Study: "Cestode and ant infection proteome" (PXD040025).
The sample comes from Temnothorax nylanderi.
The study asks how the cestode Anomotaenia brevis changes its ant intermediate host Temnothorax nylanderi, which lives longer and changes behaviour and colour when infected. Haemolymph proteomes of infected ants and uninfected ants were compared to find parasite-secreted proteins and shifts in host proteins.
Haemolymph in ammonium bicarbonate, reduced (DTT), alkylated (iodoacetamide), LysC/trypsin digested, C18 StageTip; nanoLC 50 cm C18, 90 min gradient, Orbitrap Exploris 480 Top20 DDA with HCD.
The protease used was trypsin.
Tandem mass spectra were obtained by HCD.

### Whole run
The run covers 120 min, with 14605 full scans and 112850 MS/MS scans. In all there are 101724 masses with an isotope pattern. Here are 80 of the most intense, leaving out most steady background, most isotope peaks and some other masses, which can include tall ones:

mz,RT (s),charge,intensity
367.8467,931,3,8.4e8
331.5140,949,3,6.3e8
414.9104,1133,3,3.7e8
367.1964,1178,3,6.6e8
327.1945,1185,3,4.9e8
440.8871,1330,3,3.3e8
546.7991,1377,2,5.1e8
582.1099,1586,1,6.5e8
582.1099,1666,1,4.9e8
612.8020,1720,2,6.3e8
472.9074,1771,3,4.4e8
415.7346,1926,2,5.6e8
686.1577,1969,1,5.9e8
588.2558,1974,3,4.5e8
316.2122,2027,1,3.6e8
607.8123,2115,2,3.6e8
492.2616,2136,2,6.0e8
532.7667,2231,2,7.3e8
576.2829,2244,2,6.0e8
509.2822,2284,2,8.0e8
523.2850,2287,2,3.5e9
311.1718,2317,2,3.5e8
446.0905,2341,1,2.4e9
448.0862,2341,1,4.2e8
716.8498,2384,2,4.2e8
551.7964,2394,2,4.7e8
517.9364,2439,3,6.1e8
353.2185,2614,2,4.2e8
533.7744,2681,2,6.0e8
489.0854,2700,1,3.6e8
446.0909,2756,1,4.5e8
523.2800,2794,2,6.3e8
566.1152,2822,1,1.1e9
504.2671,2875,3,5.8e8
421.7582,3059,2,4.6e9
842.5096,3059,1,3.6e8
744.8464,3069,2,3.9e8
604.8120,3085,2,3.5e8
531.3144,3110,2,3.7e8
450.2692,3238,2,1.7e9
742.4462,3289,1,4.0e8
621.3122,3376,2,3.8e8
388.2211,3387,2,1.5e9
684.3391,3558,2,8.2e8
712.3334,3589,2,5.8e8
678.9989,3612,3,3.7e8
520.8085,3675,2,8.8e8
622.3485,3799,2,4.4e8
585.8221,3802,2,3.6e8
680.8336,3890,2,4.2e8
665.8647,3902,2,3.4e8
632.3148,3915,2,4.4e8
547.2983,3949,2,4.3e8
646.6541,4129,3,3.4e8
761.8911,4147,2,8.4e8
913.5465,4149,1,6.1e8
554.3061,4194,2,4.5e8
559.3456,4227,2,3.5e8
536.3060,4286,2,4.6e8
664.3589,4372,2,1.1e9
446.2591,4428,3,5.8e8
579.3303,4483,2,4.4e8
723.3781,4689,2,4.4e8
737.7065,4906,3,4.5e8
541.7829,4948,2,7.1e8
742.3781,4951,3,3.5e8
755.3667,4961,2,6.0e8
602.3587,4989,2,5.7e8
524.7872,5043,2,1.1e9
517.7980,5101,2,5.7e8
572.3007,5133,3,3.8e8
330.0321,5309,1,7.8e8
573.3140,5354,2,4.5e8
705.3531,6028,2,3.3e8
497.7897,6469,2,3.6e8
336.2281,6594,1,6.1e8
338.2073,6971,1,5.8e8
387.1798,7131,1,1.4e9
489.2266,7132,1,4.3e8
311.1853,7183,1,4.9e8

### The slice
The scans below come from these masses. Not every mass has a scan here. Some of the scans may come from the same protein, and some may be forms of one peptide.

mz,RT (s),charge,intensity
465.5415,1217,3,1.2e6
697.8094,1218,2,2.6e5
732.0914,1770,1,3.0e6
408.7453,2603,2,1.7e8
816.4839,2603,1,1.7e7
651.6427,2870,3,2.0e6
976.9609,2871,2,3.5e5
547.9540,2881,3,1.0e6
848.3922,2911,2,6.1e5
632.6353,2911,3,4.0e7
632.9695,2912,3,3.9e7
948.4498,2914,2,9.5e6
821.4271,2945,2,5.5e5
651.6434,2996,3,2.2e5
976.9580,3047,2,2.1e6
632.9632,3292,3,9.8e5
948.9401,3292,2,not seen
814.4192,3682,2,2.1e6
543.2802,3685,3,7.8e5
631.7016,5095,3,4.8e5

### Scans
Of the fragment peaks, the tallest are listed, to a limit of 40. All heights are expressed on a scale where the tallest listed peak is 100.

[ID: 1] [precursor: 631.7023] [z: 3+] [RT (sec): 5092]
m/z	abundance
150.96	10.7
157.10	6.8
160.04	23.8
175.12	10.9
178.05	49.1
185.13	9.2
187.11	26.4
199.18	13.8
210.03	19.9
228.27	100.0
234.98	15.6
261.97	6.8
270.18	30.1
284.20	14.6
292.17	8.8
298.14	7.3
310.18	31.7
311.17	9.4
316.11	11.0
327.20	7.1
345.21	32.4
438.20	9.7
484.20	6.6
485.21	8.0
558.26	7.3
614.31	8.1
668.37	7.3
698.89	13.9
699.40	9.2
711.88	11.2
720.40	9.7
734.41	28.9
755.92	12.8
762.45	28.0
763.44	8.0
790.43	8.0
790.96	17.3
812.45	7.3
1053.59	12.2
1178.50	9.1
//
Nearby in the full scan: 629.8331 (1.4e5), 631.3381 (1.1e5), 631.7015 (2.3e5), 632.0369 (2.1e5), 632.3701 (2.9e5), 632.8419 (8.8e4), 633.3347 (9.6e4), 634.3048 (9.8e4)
Rank 1: VGLLASGAK(carb)YKPILEYK
Confidence: 35%
Other candidates: none
Assigned peaks:
y2: 310.18
y6: 762.45
y8: 1053.59
y12++: 720.40
y13++: 755.92
y14++: 812.45
b2: 157.10
b3: 270.18
y2-H2O: 292.17
y11-NH3++: 668.37
y12-NH3++: 711.88
int. GLL: 284.20

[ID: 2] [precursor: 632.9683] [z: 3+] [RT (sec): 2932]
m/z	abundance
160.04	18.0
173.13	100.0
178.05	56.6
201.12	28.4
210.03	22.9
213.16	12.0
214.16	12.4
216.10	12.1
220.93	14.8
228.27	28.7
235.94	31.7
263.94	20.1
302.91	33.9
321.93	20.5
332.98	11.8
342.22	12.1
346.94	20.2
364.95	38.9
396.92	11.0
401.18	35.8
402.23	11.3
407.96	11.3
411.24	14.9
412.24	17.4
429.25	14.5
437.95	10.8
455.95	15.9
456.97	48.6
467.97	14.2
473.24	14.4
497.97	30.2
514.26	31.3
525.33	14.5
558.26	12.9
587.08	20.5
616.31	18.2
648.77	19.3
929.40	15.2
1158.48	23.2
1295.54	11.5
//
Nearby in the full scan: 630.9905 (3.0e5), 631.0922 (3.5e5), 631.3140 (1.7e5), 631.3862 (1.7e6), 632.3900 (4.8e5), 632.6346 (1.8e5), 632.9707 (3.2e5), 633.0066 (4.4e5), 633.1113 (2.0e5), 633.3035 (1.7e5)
Rank 1: SLTVTVHNDNQEYYGR selected as M+1
Confidence: 80%
Other candidates: none
Assigned peaks:
y4: 558.26
y7: 929.40
y9: 1158.48
y10: 1295.54
b2: 201.12
a2: 173.13

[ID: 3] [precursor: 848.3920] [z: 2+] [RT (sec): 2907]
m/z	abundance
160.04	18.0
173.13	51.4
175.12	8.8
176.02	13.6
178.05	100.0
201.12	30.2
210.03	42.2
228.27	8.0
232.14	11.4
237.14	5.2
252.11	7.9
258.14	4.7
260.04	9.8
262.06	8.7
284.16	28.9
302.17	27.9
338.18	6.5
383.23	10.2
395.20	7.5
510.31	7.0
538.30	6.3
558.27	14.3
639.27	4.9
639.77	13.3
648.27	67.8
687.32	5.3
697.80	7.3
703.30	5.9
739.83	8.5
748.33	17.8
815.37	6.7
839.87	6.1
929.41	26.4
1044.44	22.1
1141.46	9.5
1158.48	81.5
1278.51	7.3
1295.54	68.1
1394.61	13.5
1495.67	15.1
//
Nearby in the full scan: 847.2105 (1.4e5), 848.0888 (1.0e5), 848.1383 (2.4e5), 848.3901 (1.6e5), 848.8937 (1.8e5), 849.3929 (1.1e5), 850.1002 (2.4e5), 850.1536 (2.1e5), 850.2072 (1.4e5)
Rank 1: TVTVHNDNQEYYGR
Confidence: 99%
Other candidates: none
Assigned peaks:
y1: 175.12
y2: 232.14
y3: 395.20
y4: 558.27
y6: 815.37
y7: 929.41
y8: 1044.44
y9: 1158.48
y10: 1295.54
y10++: 648.27
y11: 1394.61
y11++: 697.80
y12: 1495.67
y12++: 748.33
b2: 201.12
b3: 302.17
b5: 538.30
y9-NH3: 1141.46
y10-NH3: 1278.51
y10-H2O++: 639.27
y10-NH3++: 639.77
b3-H2O: 284.16
b4-H2O: 383.23
a2: 173.13
a5: 510.31
int. VH: 237.14
int. HN: 252.11
int. TVH: 338.18

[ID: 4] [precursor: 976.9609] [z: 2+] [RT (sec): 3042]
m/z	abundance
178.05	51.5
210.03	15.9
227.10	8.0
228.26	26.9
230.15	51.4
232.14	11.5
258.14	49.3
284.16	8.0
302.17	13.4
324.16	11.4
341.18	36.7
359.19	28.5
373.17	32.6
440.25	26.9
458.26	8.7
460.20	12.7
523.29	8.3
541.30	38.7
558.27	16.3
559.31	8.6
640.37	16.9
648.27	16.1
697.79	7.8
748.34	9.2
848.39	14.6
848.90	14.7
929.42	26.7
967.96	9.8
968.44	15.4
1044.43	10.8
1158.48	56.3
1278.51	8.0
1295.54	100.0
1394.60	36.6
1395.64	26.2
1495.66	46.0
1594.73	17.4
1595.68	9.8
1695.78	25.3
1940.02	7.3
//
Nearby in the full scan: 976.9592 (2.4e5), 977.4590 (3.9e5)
Against scan 3, the neutral mass is about 257.14 Da heavier. Recurring here: that scan's y7, y8, y9, y10, y10++, y11, y12 and y12++. Moved by the same mass: that scan's b2 to 458.26 (b4 here), b3 to 559.31 (b5 here).
Rank 1: (cam)-SLTVTVHNDNQEYYGR
Confidence: 65%
Other candidates: none
Assigned peaks:
y2: 232.14
y4: 558.27
y7: 929.42
y8: 1044.43
y9: 1158.48
y10: 1295.54
y10++: 648.27
y11: 1394.60
y12: 1495.66
y12++: 748.34
y13: 1594.73
y14: 1695.78
y14++: 848.39
b2: 258.14
b3: 359.19
b4: 458.26
b5: 559.31
b12: 1395.64
y10-NH3: 1278.51
b3-H2O: 341.18
b4-H2O: 440.25
b5-H2O: 541.30
b6-H2O: 640.37
a2: 230.15
precursor-H2O++: 967.96
precursor-NH3++: 968.44
int. TVT-H2O: 284.16
int. TVT: 302.17

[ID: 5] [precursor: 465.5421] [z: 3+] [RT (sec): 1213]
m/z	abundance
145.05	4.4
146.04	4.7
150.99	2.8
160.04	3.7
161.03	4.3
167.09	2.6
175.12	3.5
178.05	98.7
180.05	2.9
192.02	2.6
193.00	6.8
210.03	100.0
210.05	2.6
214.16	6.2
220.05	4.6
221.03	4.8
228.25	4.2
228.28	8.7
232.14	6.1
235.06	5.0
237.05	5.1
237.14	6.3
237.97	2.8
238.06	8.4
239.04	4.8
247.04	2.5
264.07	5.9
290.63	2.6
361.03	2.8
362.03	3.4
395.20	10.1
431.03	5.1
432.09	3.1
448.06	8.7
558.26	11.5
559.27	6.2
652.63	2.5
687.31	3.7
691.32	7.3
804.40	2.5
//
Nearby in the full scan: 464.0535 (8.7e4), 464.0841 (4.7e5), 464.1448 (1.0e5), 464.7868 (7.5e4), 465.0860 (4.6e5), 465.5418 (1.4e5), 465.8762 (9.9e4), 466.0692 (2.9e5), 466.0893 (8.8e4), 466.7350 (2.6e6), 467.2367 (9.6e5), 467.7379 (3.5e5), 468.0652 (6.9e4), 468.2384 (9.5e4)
Relative to scan 3, the neutral mass is about 301.16 Da lighter. The peaks in common include scan 3's y1, y2, y3 and y4. Shifted by that mass: that scan's b5 to 237.14 (b2 here).
Rank 1: VHNDNQEYYGR
Confidence: 90%
Other candidates: none
Assigned peaks:
y1: 175.12
y2: 232.14
y3: 395.20
y4: 558.26
y5: 687.31
b2: 237.14
b5++: 290.63

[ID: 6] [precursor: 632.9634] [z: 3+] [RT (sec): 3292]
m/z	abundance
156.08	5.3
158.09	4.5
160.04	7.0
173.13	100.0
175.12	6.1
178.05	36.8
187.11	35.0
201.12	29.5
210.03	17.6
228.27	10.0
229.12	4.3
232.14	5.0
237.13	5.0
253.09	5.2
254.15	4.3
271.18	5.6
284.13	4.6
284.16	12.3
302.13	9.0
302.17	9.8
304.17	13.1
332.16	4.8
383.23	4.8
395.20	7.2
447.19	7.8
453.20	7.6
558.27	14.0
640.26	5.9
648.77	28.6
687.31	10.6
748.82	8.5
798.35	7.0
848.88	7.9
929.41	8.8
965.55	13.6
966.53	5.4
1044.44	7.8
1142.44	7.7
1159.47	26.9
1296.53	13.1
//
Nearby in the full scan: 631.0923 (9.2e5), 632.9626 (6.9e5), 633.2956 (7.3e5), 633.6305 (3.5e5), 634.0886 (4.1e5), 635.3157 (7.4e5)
Relative to scan 3, the neutral mass is about 201.10 Da heavier. Shared peaks include that scan's y1, y2, y3, y4, y7 and y8. Moved by the same mass, divided by the ion's charge: scan 3's y10++ to 748.82 (y12++ here), y11++ to 798.35 (y13++ here), y12++ to 848.88 (y14++ here).
Rank 1: SLTVTVHN(deam)DNQEYYGR
Confidence: 98%
Other candidates: none
Assigned peaks:
y1: 175.12
y2: 232.14
y3: 395.20
y4: 558.27
y5: 687.31
y7: 929.41
y8: 1044.44
y9: 1159.47
y10: 1296.53
y10++: 648.77
y12++: 748.82
y13++: 798.35
y14++: 848.88
b2: 201.12
b3: 302.17
y1-NH3: 158.09
y9-NH3: 1142.44
y10-NH3++: 640.26
b3-H2O: 284.16
b4-H2O: 383.23
a2: 173.13
int. VH: 237.13
int. HN(deam): 253.09

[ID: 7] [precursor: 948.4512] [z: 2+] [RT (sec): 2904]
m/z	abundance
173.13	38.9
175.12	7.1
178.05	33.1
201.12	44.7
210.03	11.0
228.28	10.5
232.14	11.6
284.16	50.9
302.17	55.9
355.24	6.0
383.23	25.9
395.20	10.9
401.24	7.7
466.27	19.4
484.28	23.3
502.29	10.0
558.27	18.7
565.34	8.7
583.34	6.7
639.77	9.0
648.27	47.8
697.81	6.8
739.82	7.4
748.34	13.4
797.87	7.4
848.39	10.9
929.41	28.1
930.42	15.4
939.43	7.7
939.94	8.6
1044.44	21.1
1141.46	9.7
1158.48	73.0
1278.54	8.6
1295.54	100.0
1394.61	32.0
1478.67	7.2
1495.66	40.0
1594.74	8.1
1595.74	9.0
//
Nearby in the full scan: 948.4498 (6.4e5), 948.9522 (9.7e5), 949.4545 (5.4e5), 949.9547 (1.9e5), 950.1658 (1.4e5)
Against scan 6, this peptide measures about 0.98 Da lighter. Shared peaks include scan 6's b2, b3, y1, y2, y3, y4, y7 and y8. Shifted by that mass, divided by the ion's charge: that scan's y9 to 1158.48, y10 to 1295.54, y10++ to 648.27, y12++ to 748.34, y13++ to 797.87.
Rank 1: SLTVTVHNDNQEYYGR
Confidence: 99%
Other candidates: none
Assigned peaks:
y1: 175.12
y2: 232.14
y3: 395.20
y4: 558.27
y7: 929.41
y8: 1044.44
y9: 1158.48
y10: 1295.54
y10++: 648.27
y11: 1394.61
y11++: 697.81
y12: 1495.66
y12++: 748.34
y13: 1594.74
y13++: 797.87
y14++: 848.39
b2: 201.12
b3: 302.17
b4: 401.24
b5: 502.29
y9-NH3: 1141.46
y10-NH3++: 639.77
y12-NH3++: 739.82
b3-H2O: 284.16
b4-H2O: 383.23
b5-H2O: 484.28
b6-H2O: 583.34
a2: 173.13
precursor-NH3++: 939.94
y13 isotope: 1595.74

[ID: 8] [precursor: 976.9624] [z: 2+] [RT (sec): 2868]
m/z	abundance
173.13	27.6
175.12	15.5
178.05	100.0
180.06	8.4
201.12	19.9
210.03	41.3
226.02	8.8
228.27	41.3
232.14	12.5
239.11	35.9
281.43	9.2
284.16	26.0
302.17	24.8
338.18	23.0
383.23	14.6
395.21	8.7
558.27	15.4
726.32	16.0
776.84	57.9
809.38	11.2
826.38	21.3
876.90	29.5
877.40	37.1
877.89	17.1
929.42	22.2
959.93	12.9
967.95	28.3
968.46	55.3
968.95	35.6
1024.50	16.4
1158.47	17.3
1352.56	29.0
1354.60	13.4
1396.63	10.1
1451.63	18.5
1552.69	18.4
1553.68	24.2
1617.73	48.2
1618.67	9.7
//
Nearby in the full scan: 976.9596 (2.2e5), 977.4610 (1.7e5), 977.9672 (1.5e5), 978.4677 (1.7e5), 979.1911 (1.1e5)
Compared with scan 7, the neutral mass is about 57.02 Da heavier. The peaks in common include scan 7's b2, b3, y1, y2, y3, y4, y7 and y9. Shifted by that mass, divided by the ion's charge: that scan's y10 to 1352.56, y11 to 1451.63, y11++ to 726.32, y12 to 1552.69, y12++ to 776.84.
Rank 1: SLTVTVH(cam)NDNQEYYGR
Confidence: 75%
Other candidates: none
Assigned peaks:
y1: 175.12
y2: 232.14
y3: 395.21
y4: 558.27
y7: 929.42
y9: 1158.47
y10: 1352.56
y11: 1451.63
y11++: 726.32
y12: 1552.69
y12++: 776.84
y13++: 826.38
y14++: 876.90
b2: 201.12
b3: 302.17
b9: 1024.50
b3-H2O: 284.16
b4-H2O: 383.23
a2: 173.13
precursor-H2O++: 967.95
precursor-NH3++: 968.46
y14++ isotope: 877.40
y12 isotope: 1553.68

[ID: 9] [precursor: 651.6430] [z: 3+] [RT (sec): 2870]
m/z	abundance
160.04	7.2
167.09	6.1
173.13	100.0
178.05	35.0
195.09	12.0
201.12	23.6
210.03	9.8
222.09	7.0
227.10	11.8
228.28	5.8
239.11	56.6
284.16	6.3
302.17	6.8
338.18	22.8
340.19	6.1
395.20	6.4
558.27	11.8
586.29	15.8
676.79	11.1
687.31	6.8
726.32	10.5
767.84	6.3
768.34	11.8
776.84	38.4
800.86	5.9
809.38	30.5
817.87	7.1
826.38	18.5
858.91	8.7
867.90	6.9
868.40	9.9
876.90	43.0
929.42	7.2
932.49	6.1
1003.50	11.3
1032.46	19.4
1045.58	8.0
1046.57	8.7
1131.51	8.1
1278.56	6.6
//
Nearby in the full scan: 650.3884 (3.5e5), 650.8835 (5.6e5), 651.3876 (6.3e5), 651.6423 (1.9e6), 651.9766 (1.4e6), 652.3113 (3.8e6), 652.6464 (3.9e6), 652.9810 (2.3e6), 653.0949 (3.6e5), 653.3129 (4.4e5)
Compared with scan 7, this peptide measures about 57.02 Da heavier. The peaks in common include that scan's b2, b3, y3, y4 and y7. Moved by the same mass, divided by the ion's charge: scan 7's y10++ to 676.79, y11++ to 726.32, y12++ to 776.84, y13++ to 826.38, y14++ to 876.90.
Rank 1: SLTVTVH(cam)NDNQEYYGR
Confidence: 60%
Other candidates: SLTVTVHND(cam)NQEYYGR (confidence 10%)
Assigned peaks for the leading candidate:
y3: 395.20
y4: 558.27
y5: 687.31
y7: 929.42
y10++: 676.79
y11++: 726.32
y12++: 776.84
y13++: 826.38
y14++: 876.90
b2: 201.12
b3: 302.17
y12-H2O++: 767.84
y12-NH3++: 768.34
y13-NH3++: 817.87
y14-H2O++: 867.90
y14-NH3++: 868.40
b3-H2O: 284.16
a2: 173.13

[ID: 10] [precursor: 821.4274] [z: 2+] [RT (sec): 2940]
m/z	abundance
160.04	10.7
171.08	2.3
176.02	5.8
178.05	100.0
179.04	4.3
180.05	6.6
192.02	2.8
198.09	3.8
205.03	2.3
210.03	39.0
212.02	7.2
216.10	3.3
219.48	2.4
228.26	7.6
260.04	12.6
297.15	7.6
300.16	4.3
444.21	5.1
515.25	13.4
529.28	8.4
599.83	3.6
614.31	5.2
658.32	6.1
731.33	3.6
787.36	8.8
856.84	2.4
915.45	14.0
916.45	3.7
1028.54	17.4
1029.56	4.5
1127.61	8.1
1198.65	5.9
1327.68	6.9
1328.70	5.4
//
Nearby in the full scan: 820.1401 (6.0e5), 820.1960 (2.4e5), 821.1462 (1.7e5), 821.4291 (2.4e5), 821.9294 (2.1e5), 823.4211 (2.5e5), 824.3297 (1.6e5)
Rank 1: (cam)-ASVEAVIKEEPQER
Confidence: 70%
Other candidates: none
Assigned peaks:
y4: 529.28
y5: 658.32
y6: 787.36
y7: 915.45
y8: 1028.54
y9: 1127.61
y10: 1198.65
y10++: 599.83
y11: 1327.68
b2: 216.10
b4: 444.21
b5: 515.25
b6: 614.31
b2-H2O: 198.09
b3-H2O: 297.15
int. VEA: 300.16

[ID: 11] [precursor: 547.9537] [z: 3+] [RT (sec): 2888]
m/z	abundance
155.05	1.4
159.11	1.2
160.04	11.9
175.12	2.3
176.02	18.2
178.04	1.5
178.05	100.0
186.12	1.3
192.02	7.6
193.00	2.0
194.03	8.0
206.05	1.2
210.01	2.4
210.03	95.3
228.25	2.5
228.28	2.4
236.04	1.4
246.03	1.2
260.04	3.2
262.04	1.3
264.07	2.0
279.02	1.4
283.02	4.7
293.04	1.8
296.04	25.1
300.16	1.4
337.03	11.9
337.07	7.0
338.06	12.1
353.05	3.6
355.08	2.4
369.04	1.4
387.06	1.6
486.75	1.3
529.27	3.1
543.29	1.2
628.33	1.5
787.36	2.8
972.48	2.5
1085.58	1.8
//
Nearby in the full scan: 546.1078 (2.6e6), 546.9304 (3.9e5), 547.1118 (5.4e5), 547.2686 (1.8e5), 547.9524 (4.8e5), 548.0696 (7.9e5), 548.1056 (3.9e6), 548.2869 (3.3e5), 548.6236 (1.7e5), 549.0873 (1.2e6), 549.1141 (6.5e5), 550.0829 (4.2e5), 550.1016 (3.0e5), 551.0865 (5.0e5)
Rank 1: ASVEAVIK(cam)EEPQER
Confidence: 35%
Other candidates: none
Assigned peaks:
y1: 175.12
y4: 529.27
y6: 787.36
y7: 972.48
y7++: 486.75
y8: 1085.58
y8++: 543.29
y10++: 628.33

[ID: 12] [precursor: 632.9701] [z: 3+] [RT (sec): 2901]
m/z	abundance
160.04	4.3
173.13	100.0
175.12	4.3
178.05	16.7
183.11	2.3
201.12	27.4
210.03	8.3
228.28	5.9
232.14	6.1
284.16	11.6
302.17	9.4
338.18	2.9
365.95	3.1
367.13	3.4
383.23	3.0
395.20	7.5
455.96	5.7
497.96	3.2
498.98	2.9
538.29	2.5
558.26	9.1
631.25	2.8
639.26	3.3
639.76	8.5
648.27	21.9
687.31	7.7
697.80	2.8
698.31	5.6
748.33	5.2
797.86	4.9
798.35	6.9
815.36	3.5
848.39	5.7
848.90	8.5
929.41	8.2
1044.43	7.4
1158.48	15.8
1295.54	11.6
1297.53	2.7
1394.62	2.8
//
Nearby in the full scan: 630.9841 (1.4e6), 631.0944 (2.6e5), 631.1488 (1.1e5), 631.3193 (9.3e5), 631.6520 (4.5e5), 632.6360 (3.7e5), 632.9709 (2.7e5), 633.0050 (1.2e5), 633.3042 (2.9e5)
Rank 1: SLTVTVHNDNQEYYGR selected as M+1
Confidence: 99%
Other candidates: none
Assigned peaks:
y1: 175.12
y2: 232.14
y3: 395.20
y4: 558.26
y5: 687.31
y6: 815.36
y7: 929.41
y8: 1044.43
y9: 1158.48
y10: 1295.54
y10++: 648.27
y11: 1394.62
y11++: 697.80
y12++: 748.33
y13++: 797.86
y14++: 848.39
b2: 201.12
b3: 302.17
y6-NH3: 798.35
y10-H2O++: 639.26
y10-NH3++: 639.76
b2-H2O: 183.11
b3-H2O: 284.16
b4-H2O: 383.23
a2: 173.13
int. TVH: 338.18
int. HND: 367.13
y11++ isotope: 698.31
y14++ isotope: 848.90

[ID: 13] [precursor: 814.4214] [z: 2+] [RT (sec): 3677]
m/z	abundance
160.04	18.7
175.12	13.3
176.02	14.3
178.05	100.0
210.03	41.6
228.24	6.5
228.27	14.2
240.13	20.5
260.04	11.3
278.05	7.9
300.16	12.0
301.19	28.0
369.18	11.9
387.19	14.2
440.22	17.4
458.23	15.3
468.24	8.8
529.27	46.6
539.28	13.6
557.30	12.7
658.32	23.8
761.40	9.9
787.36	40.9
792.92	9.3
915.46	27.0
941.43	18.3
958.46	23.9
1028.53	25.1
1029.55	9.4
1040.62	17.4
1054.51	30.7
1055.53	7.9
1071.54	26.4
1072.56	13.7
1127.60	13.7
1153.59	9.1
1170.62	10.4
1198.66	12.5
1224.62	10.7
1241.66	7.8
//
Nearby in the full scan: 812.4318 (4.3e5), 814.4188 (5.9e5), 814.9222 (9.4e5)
Rank 1: ASVEAVIK(carb)EEPQER
Confidence: 90%
Other candidates: none
Assigned peaks:
y1: 175.12
y4: 529.27
y5: 658.32
y6: 787.36
y7: 958.46
y8: 1071.54
y9: 1170.62
y10: 1241.66
b4: 387.19
b5: 458.23
b6: 557.30
y7-NH3: 941.43
y8-NH3: 1054.51
y9-NH3: 1153.59
y10-NH3: 1224.62
b3-H2O: 240.13
b4-H2O: 369.18
b5-H2O: 440.22
b6-H2O: 539.28
int. VEA: 300.16

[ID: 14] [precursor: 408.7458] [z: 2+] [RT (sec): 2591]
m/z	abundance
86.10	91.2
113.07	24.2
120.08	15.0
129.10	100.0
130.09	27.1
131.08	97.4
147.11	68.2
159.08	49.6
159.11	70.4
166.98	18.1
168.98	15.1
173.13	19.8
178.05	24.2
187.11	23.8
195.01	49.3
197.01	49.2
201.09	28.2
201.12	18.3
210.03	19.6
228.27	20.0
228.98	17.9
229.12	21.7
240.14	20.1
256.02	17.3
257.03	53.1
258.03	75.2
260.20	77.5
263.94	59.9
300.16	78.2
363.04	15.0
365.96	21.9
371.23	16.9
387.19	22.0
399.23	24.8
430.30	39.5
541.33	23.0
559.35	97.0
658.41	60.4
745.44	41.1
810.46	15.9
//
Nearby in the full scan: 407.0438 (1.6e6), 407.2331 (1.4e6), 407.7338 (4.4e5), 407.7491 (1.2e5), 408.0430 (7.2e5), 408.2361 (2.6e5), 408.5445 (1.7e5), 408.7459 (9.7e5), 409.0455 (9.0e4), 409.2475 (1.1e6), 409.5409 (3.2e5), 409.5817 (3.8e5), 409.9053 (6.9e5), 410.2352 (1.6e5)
Against scan 13, the neutral mass is about 811.35 Da lighter. Recurring here: that scan's b4. Shifted by that mass: that scan's y7 to 147.11 (y1 here), y8 to 260.20 (y2 here), y10 to 430.30 (y4 here).
Rank 1: ASVEAVIK
Confidence: 99%
Other candidates: none
Assigned peaks:
y1: 147.11
y2: 260.20
y4: 430.30
y5: 559.35
y6: 658.41
y7: 745.44
b2: 159.08
b4: 387.19
y1-H2O: 129.10
y1-NH3: 130.09
y5-H2O: 541.33
b3-H2O: 240.14
a2: 131.08
int. SV-CO: 159.11
int. SV: 187.11
int. EA: 201.09
int. VE-CO: 201.12
int. VE: 229.12
int. VEA: 300.16
int. VEAV: 399.23
imm. L/I: 86.10

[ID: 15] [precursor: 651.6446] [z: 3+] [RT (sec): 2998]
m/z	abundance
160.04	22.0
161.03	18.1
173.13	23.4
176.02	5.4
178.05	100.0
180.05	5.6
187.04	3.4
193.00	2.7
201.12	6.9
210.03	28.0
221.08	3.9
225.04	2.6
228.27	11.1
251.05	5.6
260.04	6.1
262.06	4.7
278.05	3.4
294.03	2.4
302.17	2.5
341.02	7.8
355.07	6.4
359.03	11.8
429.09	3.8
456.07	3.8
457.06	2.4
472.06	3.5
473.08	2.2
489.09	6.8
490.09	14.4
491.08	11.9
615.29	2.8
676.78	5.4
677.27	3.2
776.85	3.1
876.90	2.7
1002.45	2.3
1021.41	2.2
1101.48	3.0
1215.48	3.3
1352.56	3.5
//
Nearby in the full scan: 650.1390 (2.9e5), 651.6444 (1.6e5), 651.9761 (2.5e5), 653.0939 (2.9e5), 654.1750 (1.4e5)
Rank 1: no peptide assigned

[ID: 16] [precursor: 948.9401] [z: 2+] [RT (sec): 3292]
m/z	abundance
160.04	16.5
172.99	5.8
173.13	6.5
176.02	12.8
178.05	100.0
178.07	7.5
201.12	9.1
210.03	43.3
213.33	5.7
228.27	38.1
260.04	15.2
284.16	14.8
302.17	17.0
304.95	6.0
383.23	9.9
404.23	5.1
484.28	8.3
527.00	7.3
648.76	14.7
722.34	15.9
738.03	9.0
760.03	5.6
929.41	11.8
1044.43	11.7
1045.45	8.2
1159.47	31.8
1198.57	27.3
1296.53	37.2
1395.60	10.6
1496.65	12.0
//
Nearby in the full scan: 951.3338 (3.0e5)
The same neutral mass as scan 6, in a different charge state and at about the same time. The peaks in common include scan 6's b2, b3, y7, y8, y9, y10 and y10++.
Rank 1: SLTVTVHN(deam)DNQEYYGR
Confidence: 98%
Other candidates: none
Assigned peaks:
y7: 929.41
y8: 1044.43
y9: 1159.47
y10: 1296.53
y10++: 648.76
y11: 1395.60
y12: 1496.65
b2: 201.12
b3: 302.17
b3-H2O: 284.16
b4-H2O: 383.23
b5-H2O: 484.28
a2: 173.13

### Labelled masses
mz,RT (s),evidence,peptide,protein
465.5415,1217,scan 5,VHNDNQEYYGR,Apolipophorins (A0A4S2KSG0)
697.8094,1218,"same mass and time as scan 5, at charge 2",VHNDNQEYYGR,Apolipophorins (A0A4S2KSG0)
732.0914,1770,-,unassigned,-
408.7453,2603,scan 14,ASVEAVIK,Apolipophorins (A0A4S2KSG0)
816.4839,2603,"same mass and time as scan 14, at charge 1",ASVEAVIK,Apolipophorins (A0A4S2KSG0)
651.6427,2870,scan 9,SLTVTVH(cam)NDNQEYYGR (uncertain),"Apolipophorins (A0A4S2KSG0), if the peptide is right"
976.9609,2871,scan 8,SLTVTVH(cam)NDNQEYYGR (uncertain),"Apolipophorins (A0A4S2KSG0), if the peptide is right"
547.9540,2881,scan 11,ASVEAVIK(cam)EEPQER (only a guess),"Apolipophorins (A0A4S2KSG0), if the peptide is right"
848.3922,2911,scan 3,TVTVHNDNQEYYGR,Apolipophorins (A0A4S2KSG0)
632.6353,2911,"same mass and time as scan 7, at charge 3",SLTVTVHNDNQEYYGR,Apolipophorins (A0A4S2KSG0)
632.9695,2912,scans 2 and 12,SLTVTVHNDNQEYYGR selected as M+1,Apolipophorins (A0A4S2KSG0)
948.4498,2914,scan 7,SLTVTVHNDNQEYYGR,Apolipophorins (A0A4S2KSG0)
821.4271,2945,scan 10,(cam)-ASVEAVIKEEPQER (uncertain),"Apolipophorins (A0A4S2KSG0), if the peptide is right"
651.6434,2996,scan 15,unassigned,-
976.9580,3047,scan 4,(cam)-SLTVTVHNDNQEYYGR (uncertain),"Apolipophorins (A0A4S2KSG0), if the peptide is right"
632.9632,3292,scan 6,SLTVTVHN(deam)DNQEYYGR,Apolipophorins (A0A4S2KSG0)
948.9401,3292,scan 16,SLTVTVHN(deam)DNQEYYGR,Apolipophorins (A0A4S2KSG0)
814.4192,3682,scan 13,ASVEAVIK(carb)EEPQER,Apolipophorins (A0A4S2KSG0)
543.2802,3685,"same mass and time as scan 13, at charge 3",ASVEAVIK(carb)EEPQER,Apolipophorins (A0A4S2KSG0)
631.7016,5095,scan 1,VGLLASGAK(carb)YKPILEYK (only a guess),"Apolipophorins (A0A4S2KSG0), if the peptide is right"

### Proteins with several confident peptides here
- Scans 3, 5, 6, 7, 12, 13, 14 and 16: 5 peptides of Apolipophorins (DBV15_00558, A0A4S2KSG0, Temnothorax longispinosus). These scans cover residues 1098-1127 of its 3437 residues. Scans 1, 2, 4, 8, 9, 10 and 11 may belong here too.